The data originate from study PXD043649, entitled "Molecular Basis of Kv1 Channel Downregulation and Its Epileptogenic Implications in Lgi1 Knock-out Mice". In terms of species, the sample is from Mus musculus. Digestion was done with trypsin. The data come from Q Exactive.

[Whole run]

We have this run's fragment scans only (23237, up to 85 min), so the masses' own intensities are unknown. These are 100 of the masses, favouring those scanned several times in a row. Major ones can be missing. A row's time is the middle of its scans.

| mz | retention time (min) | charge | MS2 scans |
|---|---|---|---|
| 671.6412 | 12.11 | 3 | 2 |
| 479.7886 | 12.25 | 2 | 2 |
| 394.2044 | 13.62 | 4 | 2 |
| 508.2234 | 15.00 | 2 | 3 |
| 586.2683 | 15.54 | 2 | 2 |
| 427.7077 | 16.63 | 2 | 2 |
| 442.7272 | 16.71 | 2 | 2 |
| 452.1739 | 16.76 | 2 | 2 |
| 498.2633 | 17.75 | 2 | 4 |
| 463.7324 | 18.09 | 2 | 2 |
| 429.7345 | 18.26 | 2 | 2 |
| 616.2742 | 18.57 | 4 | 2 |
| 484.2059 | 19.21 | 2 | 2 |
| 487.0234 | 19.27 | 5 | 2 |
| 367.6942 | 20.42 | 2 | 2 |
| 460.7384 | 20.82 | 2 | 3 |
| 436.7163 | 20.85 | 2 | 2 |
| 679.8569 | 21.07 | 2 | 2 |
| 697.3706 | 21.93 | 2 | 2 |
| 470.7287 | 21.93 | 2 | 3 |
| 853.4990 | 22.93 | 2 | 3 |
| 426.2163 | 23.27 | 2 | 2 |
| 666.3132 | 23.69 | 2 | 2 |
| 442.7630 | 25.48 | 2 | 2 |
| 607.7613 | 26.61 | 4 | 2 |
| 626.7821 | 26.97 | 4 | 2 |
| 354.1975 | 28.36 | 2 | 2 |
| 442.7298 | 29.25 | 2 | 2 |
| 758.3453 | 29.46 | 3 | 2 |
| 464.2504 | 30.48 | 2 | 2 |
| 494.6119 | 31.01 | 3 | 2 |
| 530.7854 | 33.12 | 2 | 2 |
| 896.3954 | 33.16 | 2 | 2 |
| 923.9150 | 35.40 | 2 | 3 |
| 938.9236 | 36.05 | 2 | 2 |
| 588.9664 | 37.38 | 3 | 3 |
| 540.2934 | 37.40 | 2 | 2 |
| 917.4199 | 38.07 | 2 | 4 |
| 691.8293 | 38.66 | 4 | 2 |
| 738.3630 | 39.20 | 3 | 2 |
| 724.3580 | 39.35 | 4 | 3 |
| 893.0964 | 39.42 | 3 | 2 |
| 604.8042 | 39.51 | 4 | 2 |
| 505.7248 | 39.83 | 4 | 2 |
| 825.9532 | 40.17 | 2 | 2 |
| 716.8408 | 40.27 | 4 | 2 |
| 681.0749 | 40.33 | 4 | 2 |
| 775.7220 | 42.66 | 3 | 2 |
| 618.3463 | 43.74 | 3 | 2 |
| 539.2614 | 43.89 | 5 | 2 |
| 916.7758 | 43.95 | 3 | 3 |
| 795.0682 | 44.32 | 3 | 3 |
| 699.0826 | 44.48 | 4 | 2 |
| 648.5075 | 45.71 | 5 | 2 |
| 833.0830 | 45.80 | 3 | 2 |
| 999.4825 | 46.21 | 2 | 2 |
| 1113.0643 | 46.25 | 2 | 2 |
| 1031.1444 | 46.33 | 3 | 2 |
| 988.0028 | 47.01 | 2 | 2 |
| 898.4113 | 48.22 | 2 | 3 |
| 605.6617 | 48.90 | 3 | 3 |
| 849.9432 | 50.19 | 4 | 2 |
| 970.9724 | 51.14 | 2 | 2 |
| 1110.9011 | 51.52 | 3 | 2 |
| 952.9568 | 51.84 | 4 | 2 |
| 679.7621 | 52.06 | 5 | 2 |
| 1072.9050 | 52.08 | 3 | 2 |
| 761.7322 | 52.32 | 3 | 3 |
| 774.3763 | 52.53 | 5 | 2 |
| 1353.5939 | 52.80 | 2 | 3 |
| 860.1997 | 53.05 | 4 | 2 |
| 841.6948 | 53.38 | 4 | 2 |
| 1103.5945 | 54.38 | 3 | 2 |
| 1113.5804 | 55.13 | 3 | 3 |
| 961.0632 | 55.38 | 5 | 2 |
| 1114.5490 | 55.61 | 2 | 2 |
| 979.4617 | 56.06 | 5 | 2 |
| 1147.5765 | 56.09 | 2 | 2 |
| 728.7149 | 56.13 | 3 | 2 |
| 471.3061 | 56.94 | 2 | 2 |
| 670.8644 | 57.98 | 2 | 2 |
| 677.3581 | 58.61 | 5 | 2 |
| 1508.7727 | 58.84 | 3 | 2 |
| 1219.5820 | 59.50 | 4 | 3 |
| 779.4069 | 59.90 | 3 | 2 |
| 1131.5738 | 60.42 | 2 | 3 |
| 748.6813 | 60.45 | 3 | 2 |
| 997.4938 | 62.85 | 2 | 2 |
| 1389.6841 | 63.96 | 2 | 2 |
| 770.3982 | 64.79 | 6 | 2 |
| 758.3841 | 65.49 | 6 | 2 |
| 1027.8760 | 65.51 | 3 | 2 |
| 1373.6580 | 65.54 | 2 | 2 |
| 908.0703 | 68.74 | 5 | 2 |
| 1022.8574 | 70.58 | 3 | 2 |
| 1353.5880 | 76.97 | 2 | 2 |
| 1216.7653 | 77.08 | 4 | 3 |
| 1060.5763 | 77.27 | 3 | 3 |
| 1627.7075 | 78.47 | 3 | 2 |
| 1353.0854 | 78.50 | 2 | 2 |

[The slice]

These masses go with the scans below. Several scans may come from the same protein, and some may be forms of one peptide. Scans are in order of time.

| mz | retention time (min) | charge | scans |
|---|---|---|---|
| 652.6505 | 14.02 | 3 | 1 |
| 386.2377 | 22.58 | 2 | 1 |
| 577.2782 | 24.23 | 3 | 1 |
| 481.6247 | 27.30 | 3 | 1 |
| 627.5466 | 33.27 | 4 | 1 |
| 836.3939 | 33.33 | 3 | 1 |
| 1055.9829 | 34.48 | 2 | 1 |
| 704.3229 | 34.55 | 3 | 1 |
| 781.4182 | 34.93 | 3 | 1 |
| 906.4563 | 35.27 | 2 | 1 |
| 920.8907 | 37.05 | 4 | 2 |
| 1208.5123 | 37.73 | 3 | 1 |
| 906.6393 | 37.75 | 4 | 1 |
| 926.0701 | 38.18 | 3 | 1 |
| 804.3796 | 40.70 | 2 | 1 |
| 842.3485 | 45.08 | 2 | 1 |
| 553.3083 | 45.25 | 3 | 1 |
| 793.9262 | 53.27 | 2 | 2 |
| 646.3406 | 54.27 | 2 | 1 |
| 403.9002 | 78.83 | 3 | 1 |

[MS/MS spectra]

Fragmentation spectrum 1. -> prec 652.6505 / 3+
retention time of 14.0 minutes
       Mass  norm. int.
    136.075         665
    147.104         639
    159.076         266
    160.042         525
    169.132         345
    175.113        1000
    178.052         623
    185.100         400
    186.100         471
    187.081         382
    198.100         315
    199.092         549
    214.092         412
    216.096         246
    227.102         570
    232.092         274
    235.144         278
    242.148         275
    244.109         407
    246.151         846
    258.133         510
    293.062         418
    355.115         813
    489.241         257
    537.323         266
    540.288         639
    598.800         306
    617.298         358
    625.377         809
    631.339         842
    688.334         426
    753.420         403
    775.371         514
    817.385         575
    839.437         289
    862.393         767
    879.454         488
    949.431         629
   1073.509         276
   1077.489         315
Peaks accounted for: 246.151 is y2, 489.241 is y4, 540.288 is b5, 617.298 is y5, 688.334 is y6, 775.371 is y7, 862.393 is y8, 949.431 is y9, 1077.489 is y10
Best hit: ARPSQLPEQSSSAQQN(deam)AR, fairly confident, 90%; or ARPSQLPEQSSSAQQ(deam)NAR, doubtful, 10%
Protein: a variant or close relative of Kinesin-like protein KIF2A (Kif2a, P28740)

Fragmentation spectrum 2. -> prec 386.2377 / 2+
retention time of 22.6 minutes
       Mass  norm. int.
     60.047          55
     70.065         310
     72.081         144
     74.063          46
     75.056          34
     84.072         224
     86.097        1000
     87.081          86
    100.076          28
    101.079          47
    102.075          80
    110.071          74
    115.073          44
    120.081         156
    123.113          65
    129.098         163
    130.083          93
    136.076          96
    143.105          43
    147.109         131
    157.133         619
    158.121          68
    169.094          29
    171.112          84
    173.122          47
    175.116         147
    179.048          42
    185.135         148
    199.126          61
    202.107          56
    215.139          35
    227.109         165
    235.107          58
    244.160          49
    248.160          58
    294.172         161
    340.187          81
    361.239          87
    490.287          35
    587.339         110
Peaks accounted for: 70.065 is immonium P, 86.097 is immonium L/I, 157.133 is a2, 215.139 is int. LT, 248.160 is y2, 294.172 is y5++, 340.187 is int. LPE, 490.287 is y4, 587.339 is y5
Best hit: ALPELTK, leaning, 75%; or anything else, doubtful, 25%

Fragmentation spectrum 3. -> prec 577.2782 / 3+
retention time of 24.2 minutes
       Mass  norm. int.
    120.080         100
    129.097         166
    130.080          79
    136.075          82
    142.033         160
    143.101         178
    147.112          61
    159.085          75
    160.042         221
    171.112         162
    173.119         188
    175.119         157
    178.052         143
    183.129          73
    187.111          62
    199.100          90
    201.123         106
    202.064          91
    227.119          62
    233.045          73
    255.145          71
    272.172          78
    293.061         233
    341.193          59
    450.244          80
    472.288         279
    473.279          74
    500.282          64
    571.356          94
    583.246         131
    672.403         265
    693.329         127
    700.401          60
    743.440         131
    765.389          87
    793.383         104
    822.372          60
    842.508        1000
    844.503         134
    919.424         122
Peaks accounted for: 120.080 is immonium F, 175.119 is y1, 450.244 is y3, 583.246 is b4-H2O, 693.329 is y5, 793.383 is b6-H2O, 822.372 is y6, 919.424 is y7
Best hit: (cam)-EEERPLPENEFQR, doubtful, 15%; or EE(cam)ERPLPENEFQR, doubtful, 10%; or EEE(cam)RPLPENEFQR, doubtful, 10%; or E(cam)EERPLPENEFQR, doubtful, 5%; or anything else, tentative, 60%
Protein: Potassium voltage-gated channel subfamily A member 2 (Kcna2, P63141), if the peptide is right

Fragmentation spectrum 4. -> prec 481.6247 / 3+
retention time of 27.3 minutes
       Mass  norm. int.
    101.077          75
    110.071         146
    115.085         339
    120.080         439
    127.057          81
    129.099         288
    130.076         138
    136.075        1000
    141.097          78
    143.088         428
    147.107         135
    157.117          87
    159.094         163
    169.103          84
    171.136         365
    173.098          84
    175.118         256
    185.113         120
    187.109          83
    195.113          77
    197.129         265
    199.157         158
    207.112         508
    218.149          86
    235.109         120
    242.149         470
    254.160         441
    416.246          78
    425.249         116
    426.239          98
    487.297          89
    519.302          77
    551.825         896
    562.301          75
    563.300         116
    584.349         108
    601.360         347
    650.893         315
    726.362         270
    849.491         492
Peaks accounted for: 115.085 is a2, 175.118 is y1, 242.149 is b3, 425.249 is y9++, 487.297 is y5, 519.302 is int. PRPPA, 551.825 is y11++, 584.349 is y6, 601.360 is y12++, 650.893 is y13++, 849.491 is y9
Best hit: AAVVPRPPAPAGALR, confident, 99%
Protein: Potassium voltage-gated channel, shaker-related subfamily, beta member 3 (Kcnab3, Q8VD73)

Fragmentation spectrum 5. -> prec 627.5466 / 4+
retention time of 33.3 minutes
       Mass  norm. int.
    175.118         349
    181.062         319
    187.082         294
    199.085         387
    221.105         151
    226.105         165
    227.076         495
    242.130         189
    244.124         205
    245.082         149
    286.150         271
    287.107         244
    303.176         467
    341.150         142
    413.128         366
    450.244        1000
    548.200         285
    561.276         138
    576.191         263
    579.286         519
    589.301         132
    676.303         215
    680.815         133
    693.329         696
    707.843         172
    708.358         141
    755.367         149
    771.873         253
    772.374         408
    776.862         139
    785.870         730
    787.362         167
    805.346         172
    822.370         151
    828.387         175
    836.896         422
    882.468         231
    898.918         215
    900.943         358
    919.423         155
Peaks accounted for: 175.118 is y1, 286.150 is y2-NH3, 303.176 is y2, 413.128 is b4-H2O, 450.244 is y3, 561.276 is y4-H2O, 576.191 is b5-H2O, 579.286 is y4, 676.303 is y5-NH3, 693.329 is y5, 772.374 is y12++, 785.870 is b13-H2O++, 805.346 is y6-NH3, 822.370 is y6, 828.387 is y13-NH3++, 836.896 is y13++, 898.918 is b15-H2O++, 900.943 is y14++, 919.423 is y7
Best hit: EDEGYIKEEERPLPENEFQR, confident, 99%
Protein: Potassium voltage-gated channel subfamily A member 2 (Kcna2, P63141)

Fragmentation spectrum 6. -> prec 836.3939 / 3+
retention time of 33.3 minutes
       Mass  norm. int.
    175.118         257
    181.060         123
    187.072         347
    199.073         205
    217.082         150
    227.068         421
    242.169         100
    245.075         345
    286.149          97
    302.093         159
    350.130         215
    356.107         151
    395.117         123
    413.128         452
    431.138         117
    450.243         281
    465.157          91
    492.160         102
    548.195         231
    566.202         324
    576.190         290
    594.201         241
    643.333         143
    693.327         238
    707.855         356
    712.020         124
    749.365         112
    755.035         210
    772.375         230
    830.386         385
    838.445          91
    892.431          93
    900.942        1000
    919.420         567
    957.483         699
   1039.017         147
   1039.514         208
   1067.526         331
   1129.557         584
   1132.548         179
The same neutral mass as scan 5, at another charge and at about the same time. Recurring here: that scan's y1, y3, y5, y7, y12++ and y14++.
Peaks accounted for: 175.118 is y1, 187.072 is int. EG, 217.082 is a2, 245.075 is b2, 286.149 is y2-NH3, 350.130 is int. EGY, 356.107 is b3-H2O, 413.128 is b4-H2O, 431.138 is b4, 450.243 is y3, 465.157 is int. DEGY, 576.190 is b5-H2O, 594.201 is b5, 643.333 is y10++, 693.327 is y5, 707.855 is y11++, 712.020 is y17+++, 755.035 is y18+++, 772.375 is y12++, 830.386 is p-H2O+++, 892.431 is y14-NH3++, 900.942 is y14++, 919.420 is y7, 957.483 is y15++, 1039.017 is y16++, 1039.514 is y16++ iso1, 1067.526 is y17++, 1129.557 is y9
Best hit: EDEGYIKEEERPLPENEFQR, confident, 99%
Protein: Potassium voltage-gated channel subfamily A member 2 (Kcna2, P63141)

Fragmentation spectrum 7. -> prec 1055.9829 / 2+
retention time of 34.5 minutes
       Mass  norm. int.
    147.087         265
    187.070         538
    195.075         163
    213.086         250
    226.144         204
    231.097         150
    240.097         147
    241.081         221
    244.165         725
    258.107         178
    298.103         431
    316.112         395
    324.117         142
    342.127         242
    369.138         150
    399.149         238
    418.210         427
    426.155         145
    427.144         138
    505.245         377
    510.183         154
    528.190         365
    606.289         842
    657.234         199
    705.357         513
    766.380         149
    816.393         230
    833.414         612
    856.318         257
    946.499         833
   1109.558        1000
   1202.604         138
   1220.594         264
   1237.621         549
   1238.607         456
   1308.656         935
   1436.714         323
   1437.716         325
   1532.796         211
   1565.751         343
Peaks accounted for: 187.070 is int. EG, 213.086 is b2-H2O, 231.097 is b2, 240.097 is int. EQ-H2O, 244.165 is y2, 258.107 is int. EQ, 298.103 is int. EGE-H2O, 316.112 is int. EGE, 342.127 is b3-H2O, 399.149 is b4-H2O, 418.210 is y3, 505.245 is y4, 528.190 is b5-H2O, 606.289 is y5, 657.234 is b6-H2O, 705.357 is y6, 816.393 is y7-NH3, 833.414 is y7, 946.499 is y8, 1109.558 is y9, 1220.594 is y10-NH3, 1237.621 is y10, 1308.656 is y11, 1436.714 is y12, 1437.716 is y12 iso1, 1565.751 is y13
Best hit: ETEGEEQAQYLQVTSC(pam)PK, fairly confident, 90%
Protein: Potassium voltage-gated channel subfamily A member 2 (Kcna2, P63141)

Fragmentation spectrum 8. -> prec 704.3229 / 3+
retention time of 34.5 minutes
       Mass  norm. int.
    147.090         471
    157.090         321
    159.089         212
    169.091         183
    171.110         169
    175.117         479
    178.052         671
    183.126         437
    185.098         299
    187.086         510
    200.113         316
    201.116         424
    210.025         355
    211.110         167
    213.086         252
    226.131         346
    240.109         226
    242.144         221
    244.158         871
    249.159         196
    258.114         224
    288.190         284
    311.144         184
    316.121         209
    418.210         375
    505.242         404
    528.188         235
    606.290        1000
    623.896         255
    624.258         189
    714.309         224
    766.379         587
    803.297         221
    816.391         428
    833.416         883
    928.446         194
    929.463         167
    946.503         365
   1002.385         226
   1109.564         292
Peaks accounted for: 213.086 is b2-H2O, 418.210 is y3, 505.242 is y4, 528.188 is b5-H2O, 606.290 is y5, 803.297 is b7, 816.391 is y7-NH3, 833.416 is y7, 946.503 is y8, 1109.564 is y9
Best hit: ETEGEEQAQYLQVTSC(pam)PK, tentative, 40%; or anything else, tentative, 60%
Protein: Potassium voltage-gated channel subfamily A member 2 (Kcna2, P63141), if the peptide is right

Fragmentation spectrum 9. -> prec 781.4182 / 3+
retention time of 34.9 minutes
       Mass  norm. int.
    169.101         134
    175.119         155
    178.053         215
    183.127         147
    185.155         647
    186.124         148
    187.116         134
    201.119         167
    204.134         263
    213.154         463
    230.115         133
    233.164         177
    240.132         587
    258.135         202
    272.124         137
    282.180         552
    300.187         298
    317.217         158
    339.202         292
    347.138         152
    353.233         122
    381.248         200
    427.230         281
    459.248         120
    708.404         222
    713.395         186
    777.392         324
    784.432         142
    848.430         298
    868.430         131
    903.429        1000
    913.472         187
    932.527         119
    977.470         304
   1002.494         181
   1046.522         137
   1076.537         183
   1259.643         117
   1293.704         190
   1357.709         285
Peaks accounted for: 186.124 is y2-H2O, 204.134 is y2, 282.180 is b3-H2O, 300.187 is b3, 317.217 is y3, 347.138 is int. SVC(cam), 381.248 is b4-H2O, 427.230 is int. PSNK, 713.395 is y8-CH4SO, 777.392 is y8, 784.432 is y9-CH4SO, 848.430 is y9, 913.472 is y10-CH4SO, 977.470 is y10, 1076.537 is y11, 1293.704 is y14-CH4SO, 1357.709 is y14
Best hit: VLSVC(cam)PSNKPAIVEAGGM(ox)QALGK, fairly confident, 90%
Protein: Junction plakoglobin (Jup, Q02257)

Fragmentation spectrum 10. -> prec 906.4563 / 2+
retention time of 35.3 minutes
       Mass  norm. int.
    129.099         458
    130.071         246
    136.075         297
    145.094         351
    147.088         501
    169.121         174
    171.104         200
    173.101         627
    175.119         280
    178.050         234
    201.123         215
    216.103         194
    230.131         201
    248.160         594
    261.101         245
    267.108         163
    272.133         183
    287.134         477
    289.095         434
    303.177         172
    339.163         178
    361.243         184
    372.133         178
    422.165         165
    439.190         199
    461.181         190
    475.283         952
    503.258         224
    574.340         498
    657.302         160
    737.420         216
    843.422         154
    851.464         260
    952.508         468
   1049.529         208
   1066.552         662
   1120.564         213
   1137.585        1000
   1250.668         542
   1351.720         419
Peaks accounted for: 136.075 is immonium Y, 248.160 is y2, 261.101 is int. NC(pam)-CO, 287.134 is b3, 289.095 is int. NC(pam), 361.243 is y3, 461.181 is b4, 475.283 is y4, 657.302 is b6-H2O, 737.420 is y6, 851.464 is y7, 952.508 is y8, 1049.529 is y9-NH3, 1066.552 is y9, 1120.564 is y10-NH3, 1137.585 is y10, 1250.668 is y11, 1351.720 is y12
Best hit: TANC(pam)TLANTNYVNITK, fairly confident, 90%
Protein: Potassium voltage-gated channel subfamily A member 2 (Kcna2, P63141)

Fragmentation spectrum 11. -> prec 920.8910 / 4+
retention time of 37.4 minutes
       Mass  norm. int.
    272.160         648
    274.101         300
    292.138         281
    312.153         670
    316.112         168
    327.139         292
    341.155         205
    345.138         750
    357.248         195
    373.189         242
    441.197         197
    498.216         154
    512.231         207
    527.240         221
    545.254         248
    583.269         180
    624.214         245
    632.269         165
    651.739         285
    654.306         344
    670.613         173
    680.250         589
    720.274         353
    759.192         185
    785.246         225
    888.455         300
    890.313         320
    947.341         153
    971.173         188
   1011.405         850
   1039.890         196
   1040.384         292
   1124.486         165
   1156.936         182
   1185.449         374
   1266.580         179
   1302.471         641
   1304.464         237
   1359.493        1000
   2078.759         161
Peaks accounted for: 272.160 is b3, 274.101 is int. TGD, 292.138 is int. PGH, 312.153 is int. DPV, 316.112 is int. DEA, 345.138 is int. QDT, 441.197 is int. PVDE, 512.231 is int. PVDEA, 527.240 is b6-H2O, 545.254 is b6, 583.269 is int. PVDEAA, 624.214 is y4, 632.269 is int. PGHPQD, 680.250 is y10++, 720.274 is int. PQDTYD, 947.341 is y6, 1039.890 is y16++, 1040.384 is y16++ iso1, 1185.449 is y19++, 1359.493 is y10, 2078.759 is y16
Best hit: TVATGDPVDEAAALPGHPQDTYDPEADH(cam)EC(cam)C(cam)ER, doubtful, 10%; or TVATGDPVDEAAALPGHPQDTYDPEAD(cam)HEC(cam)C(cam)ER, doubtful, 10%; or TVATGDPVDEAAALPGHPQDTYDPEADHE(cam)C(cam)C(cam)ER, doubtful, 5%; or TVATGDPVDEAAALPGHPQDTYDPE(cam)ADHEC(cam)C(cam)ER, doubtful, 5%; or anything else, leaning, 70%
Protein: Potassium voltage-gated channel subfamily A member 2 (Kcna2, P63141), if the peptide is right

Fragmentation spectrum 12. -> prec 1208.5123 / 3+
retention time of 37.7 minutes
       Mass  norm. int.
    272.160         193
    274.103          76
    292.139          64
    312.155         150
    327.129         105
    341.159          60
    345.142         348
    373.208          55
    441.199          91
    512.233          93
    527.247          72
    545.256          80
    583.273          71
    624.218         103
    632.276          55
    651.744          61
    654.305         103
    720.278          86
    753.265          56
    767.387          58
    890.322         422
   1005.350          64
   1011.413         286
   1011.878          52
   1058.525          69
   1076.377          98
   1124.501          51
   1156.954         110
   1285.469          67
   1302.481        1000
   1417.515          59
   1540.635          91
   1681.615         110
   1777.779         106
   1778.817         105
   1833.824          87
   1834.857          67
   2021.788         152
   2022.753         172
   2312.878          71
Peaks accounted for: 272.160 is b3, 274.103 is int. TGD, 292.139 is int. PGH, 312.155 is int. DPV, 327.129 is int. QDT-H2O, 345.142 is int. QDT, 373.208 is b4, 441.199 is int. PVDE, 512.233 is int. PVDEA, 527.247 is b6-H2O, 545.256 is b6, 583.273 is int. PVDEAA, 624.218 is y4, 632.276 is int. PGHPQD, 651.744 is y10++, 720.278 is int. PQDTYD, 753.265 is y5, 890.322 is y6, 1005.350 is y7, 1076.377 is y8, 1156.954 is y19++, 1302.481 is y10, 1417.515 is y11, 1681.615 is y13, 2312.878 is y19
Best hit: TVATGDPVDEAAALPGHPQDTYDPEADHEC(cam)C(cam)ER, fairly confident, 90%
Protein: Potassium voltage-gated channel subfamily A member 2 (Kcna2, P63141)

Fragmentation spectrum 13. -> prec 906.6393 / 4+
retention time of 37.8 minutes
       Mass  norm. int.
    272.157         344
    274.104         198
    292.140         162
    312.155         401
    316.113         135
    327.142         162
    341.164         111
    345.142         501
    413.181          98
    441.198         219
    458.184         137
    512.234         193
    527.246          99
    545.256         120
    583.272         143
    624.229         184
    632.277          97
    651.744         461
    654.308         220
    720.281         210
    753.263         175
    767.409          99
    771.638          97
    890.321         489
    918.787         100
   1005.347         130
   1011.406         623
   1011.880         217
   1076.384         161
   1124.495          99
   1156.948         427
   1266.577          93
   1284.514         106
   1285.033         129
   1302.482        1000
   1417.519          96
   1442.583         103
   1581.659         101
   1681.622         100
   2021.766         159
The same neutral mass as scan 12, at another charge and at about the same time. Shared peaks include scan 12's y6, y7, y8, y10, y10++, y11, y13 and y19++.
Peaks accounted for: 272.157 is b3, 274.104 is int. TGD, 292.140 is int. PGH, 312.155 is int. DPV, 316.113 is int. DEA, 345.142 is int. QDT, 441.198 is int. PVDE, 512.234 is int. PVDEA, 527.246 is b6-H2O, 545.256 is b6, 583.272 is int. PVDEAA, 624.229 is y4, 632.277 is int. PGHPQD, 651.744 is y10++, 720.281 is y17+++, 753.263 is y5, 771.638 is y19+++, 890.321 is y6, 1005.347 is y7, 1076.384 is y8, 1156.948 is y19++, 1284.514 is y22++, 1302.482 is y10, 1417.519 is y11, 1681.622 is y13, 2021.766 is y16
Best hit: TVATGDPVDEAAALPGHPQDTYDPEADHEC(cam)C(cam)ER, fairly confident, 90%
Protein: Potassium voltage-gated channel subfamily A member 2 (Kcna2, P63141)

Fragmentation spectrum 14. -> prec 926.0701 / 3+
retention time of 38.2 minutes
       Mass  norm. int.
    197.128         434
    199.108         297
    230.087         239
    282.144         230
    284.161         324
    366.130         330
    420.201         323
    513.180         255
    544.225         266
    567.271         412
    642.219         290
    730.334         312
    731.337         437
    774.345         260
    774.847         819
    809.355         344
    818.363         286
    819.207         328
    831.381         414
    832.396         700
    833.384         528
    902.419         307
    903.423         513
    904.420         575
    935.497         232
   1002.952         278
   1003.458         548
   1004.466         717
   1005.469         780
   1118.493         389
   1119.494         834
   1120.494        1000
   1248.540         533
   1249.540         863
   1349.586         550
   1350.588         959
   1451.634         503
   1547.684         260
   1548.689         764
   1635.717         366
Peaks accounted for: 366.130 is b3, 642.219 is b5, 935.497 is y7, 1002.952 is y17-NH3++, 1003.458 is y17-NH3++ iso1
Best hit: SDYM(ox)EIQEGVNNSNEDFREENLK, tentative, 60%; or anything else, tentative, 40%
Protein: Potassium voltage-gated channel subfamily A member 2 (Kcna2, P63141), if the peptide is right

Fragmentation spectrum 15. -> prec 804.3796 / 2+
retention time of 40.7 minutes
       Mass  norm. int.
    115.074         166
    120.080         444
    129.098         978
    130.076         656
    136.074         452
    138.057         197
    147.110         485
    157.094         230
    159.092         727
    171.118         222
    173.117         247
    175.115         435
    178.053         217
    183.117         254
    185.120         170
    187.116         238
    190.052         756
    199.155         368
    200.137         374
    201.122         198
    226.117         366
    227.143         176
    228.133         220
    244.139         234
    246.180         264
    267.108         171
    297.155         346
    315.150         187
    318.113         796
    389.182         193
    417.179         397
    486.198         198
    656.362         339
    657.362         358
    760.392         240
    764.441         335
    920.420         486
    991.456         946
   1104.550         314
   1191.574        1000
Peaks accounted for: 190.052 is b1, 318.113 is b2, 389.182 is a3, 417.179 is b3, 486.198 is b4-H2O, 760.392 is y6, 920.420 is y7, 991.456 is y8, 1104.550 is y9, 1191.574 is y10
Best hit: (ac)-M(ox)QVSIAC(cam)TEQNLR, confident, 99%
Protein: Potassium voltage-gated channel, shaker-related subfamily, beta member 3 (Kcnab3, Q8VD73)

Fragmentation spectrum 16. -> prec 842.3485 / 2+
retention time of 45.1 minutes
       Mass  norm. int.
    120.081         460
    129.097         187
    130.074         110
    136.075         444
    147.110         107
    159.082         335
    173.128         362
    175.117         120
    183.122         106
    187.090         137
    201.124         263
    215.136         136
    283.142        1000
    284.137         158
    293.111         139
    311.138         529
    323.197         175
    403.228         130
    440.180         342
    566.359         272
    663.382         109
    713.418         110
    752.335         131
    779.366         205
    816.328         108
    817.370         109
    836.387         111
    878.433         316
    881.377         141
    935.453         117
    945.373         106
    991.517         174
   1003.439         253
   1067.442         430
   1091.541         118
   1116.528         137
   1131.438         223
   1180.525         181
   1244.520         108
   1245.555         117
Peaks accounted for: 120.081 is immonium F, 136.075 is immonium Y, 175.117 is y1, 283.142 is a2, 311.138 is b2, 440.180 is b3, 752.335 is y6-CH4SO, 816.328 is y6, 881.377 is y7-CH4SO, 945.373 is y7, 1067.442 is y9-CH4SO, 1131.438 is y9, 1180.525 is y10-CH4SO, 1244.520 is y10
Best hit: FYELGEEAM(ox)EM(ox)FR, confident, 99%
Protein: Potassium voltage-gated channel subfamily A member 2 (Kcna2, P63141)

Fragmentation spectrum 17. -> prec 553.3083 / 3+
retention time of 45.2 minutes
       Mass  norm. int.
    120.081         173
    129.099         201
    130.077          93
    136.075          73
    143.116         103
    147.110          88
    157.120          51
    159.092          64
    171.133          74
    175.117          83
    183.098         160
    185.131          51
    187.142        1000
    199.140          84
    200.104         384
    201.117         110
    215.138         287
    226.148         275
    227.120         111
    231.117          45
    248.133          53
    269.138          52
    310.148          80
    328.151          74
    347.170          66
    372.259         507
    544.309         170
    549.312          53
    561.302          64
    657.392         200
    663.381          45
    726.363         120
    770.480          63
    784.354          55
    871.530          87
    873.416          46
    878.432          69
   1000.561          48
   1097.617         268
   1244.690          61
Peaks accounted for: 120.081 is immonium F, 147.110 is y1, 187.142 is a2, 200.104 is int. AQ, 215.138 is b2, 328.151 is int. PET, 347.170 is int. AQF, 372.259 is y3, 544.309 is y5, 549.312 is y10++, 561.302 is b5, 657.392 is y6, 770.480 is y7, 871.530 is y8, 1000.561 is y9, 1097.617 is y10, 1244.690 is y11
Best hit: TLAQFPETLLGDPKK, confident, 99%
Protein: Potassium voltage-gated channel subfamily A member 2 (Kcna2, P63141)

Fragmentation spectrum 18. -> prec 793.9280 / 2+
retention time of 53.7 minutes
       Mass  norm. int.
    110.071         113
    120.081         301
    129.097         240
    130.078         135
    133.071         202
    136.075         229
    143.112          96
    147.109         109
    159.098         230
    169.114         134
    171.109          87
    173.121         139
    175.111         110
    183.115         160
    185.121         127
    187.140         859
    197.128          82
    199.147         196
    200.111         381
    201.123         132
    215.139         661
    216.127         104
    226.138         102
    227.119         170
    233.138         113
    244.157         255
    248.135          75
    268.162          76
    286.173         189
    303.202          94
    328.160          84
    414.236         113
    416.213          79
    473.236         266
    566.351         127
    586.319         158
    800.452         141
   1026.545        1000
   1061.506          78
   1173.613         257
Against scan 17, the neutral mass is about 71.06 Da lighter. Shared peaks include that scan's b2. Shifted by that mass: scan 17's y5 to 473.236 (y4 here), y6 to 586.319 (y5 here), y8 to 800.452 (y7 here), y10 to 1026.545 (y9 here), y11 to 1173.613 (y10 here).
Peaks accounted for: 120.081 is immonium F, 197.128 is b2-H2O, 215.139 is b2, 268.162 is b3-H2O, 286.173 is b3, 414.236 is b4, 416.213 is y3, 473.236 is y4, 586.319 is y5, 800.452 is y7, 1026.545 is y9, 1173.613 is y10
Best hit: TLAQFPETLLGD(cam)PK, leaning, 70%; or anything else, doubtful, 30%
Protein: Potassium voltage-gated channel subfamily A member 2 (Kcna2, P63141), if the peptide is right

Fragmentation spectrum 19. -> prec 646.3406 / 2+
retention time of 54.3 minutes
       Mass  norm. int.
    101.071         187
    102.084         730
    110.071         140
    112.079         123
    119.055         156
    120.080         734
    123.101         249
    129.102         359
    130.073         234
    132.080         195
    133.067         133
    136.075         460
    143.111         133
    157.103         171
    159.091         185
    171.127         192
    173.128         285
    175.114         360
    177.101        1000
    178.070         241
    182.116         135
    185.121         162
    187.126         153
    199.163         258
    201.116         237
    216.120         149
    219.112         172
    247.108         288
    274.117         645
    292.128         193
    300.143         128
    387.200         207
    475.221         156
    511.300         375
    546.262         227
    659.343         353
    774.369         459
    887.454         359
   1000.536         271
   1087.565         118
Peaks accounted for: 120.080 is immonium F, 177.101 is a1, 274.117 is b2-H2O, 292.128 is b2, 387.200 is b3-H2O, 475.221 is y4, 546.262 is y5, 659.343 is y6, 774.369 is y7, 887.454 is y8, 1000.536 is y9, 1087.565 is y10
Best hit: (cam)-FSLIDLAGNER, fairly confident, 85%; or anything else, doubtful, 15%
Protein: Kinesin-like protein KIF2A (Kif2a, P28740)

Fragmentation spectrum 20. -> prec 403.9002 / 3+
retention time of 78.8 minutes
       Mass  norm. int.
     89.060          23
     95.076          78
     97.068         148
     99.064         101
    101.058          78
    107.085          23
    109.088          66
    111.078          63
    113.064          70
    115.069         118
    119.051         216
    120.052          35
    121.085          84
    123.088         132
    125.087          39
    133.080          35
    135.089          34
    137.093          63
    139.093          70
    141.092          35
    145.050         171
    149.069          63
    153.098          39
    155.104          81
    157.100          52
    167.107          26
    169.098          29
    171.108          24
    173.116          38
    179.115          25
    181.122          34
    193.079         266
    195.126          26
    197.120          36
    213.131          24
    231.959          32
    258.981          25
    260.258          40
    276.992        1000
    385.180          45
Peaks accounted for: -
Best hit: not identified

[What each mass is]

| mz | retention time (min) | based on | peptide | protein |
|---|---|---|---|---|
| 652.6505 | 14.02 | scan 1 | ARPSQLPEQSSSAQQN(deam)AR (site uncertain) | a variant or close relative of Kif2a |
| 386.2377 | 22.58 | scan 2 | ALPELTK (uncertain) | - |
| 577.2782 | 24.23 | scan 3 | (cam)-EEERPLPENEFQR (only a guess) | Kcna2, if the peptide is right |
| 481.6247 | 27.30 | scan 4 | AAVVPRPPAPAGALR | Kcnab3 |
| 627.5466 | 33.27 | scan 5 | EDEGYIKEEERPLPENEFQR | Kcna2 |
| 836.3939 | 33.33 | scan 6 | EDEGYIKEEERPLPENEFQR | Kcna2 |
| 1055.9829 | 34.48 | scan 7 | ETEGEEQAQYLQVTSC(pam)PK | Kcna2 |
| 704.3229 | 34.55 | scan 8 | ETEGEEQAQYLQVTSC(pam)PK (only a guess) | Kcna2, if the peptide is right |
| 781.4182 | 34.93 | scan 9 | VLSVC(cam)PSNKPAIVEAGGM(ox)QALGK | Jup |
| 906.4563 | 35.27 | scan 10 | TANC(pam)TLANTNYVNITK | Kcna2 |
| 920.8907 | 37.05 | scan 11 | TVATGDPVDEAAALPGHPQDTYDPEADH(cam)EC(cam)C(cam)ER (only a guess) | Kcna2, if the peptide is right |
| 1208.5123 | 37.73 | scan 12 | TVATGDPVDEAAALPGHPQDTYDPEADHEC(cam)C(cam)ER | Kcna2 |
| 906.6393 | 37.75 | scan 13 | TVATGDPVDEAAALPGHPQDTYDPEADHEC(cam)C(cam)ER | Kcna2 |
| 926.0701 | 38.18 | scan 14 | SDYM(ox)EIQEGVNNSNEDFREENLK (uncertain) | Kcna2, if the peptide is right |
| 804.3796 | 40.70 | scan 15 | (ac)-M(ox)QVSIAC(cam)TEQNLR | Kcnab3 |
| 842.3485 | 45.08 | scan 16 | FYELGEEAM(ox)EM(ox)FR | Kcna2 |
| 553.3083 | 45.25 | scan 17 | TLAQFPETLLGDPKK | Kcna2 |
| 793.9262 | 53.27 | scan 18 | TLAQFPETLLGD(cam)PK (uncertain) | Kcna2, if the peptide is right |
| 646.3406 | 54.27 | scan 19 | (cam)-FSLIDLAGNER | Kif2a |
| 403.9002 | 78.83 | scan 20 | unassigned | - |

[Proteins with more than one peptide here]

- Scans 1 and 19: 2 peptides of Kinesin-like protein KIF2A (Kif2a, P28740) or of its close relatives.
- Scans 4 and 15: 2 peptides of Potassium voltage-gated channel, shaker-related subfamily, beta member 3 (Kcnab3, Q8VD73). These scans cover residues 1-13 and 55-69 of its 404 residues.
- Scans 5, 6, 7, 10, 12, 13, 16 and 17: 6 peptides of Potassium voltage-gated channel subfamily A member 2 (Kcna2, P63141). These scans cover residues 2-34, 50-64, 115-147, 420-437 and 479-494 of its 499 residues. Scans 3, 8, 11, 14 and 18 may belong here too.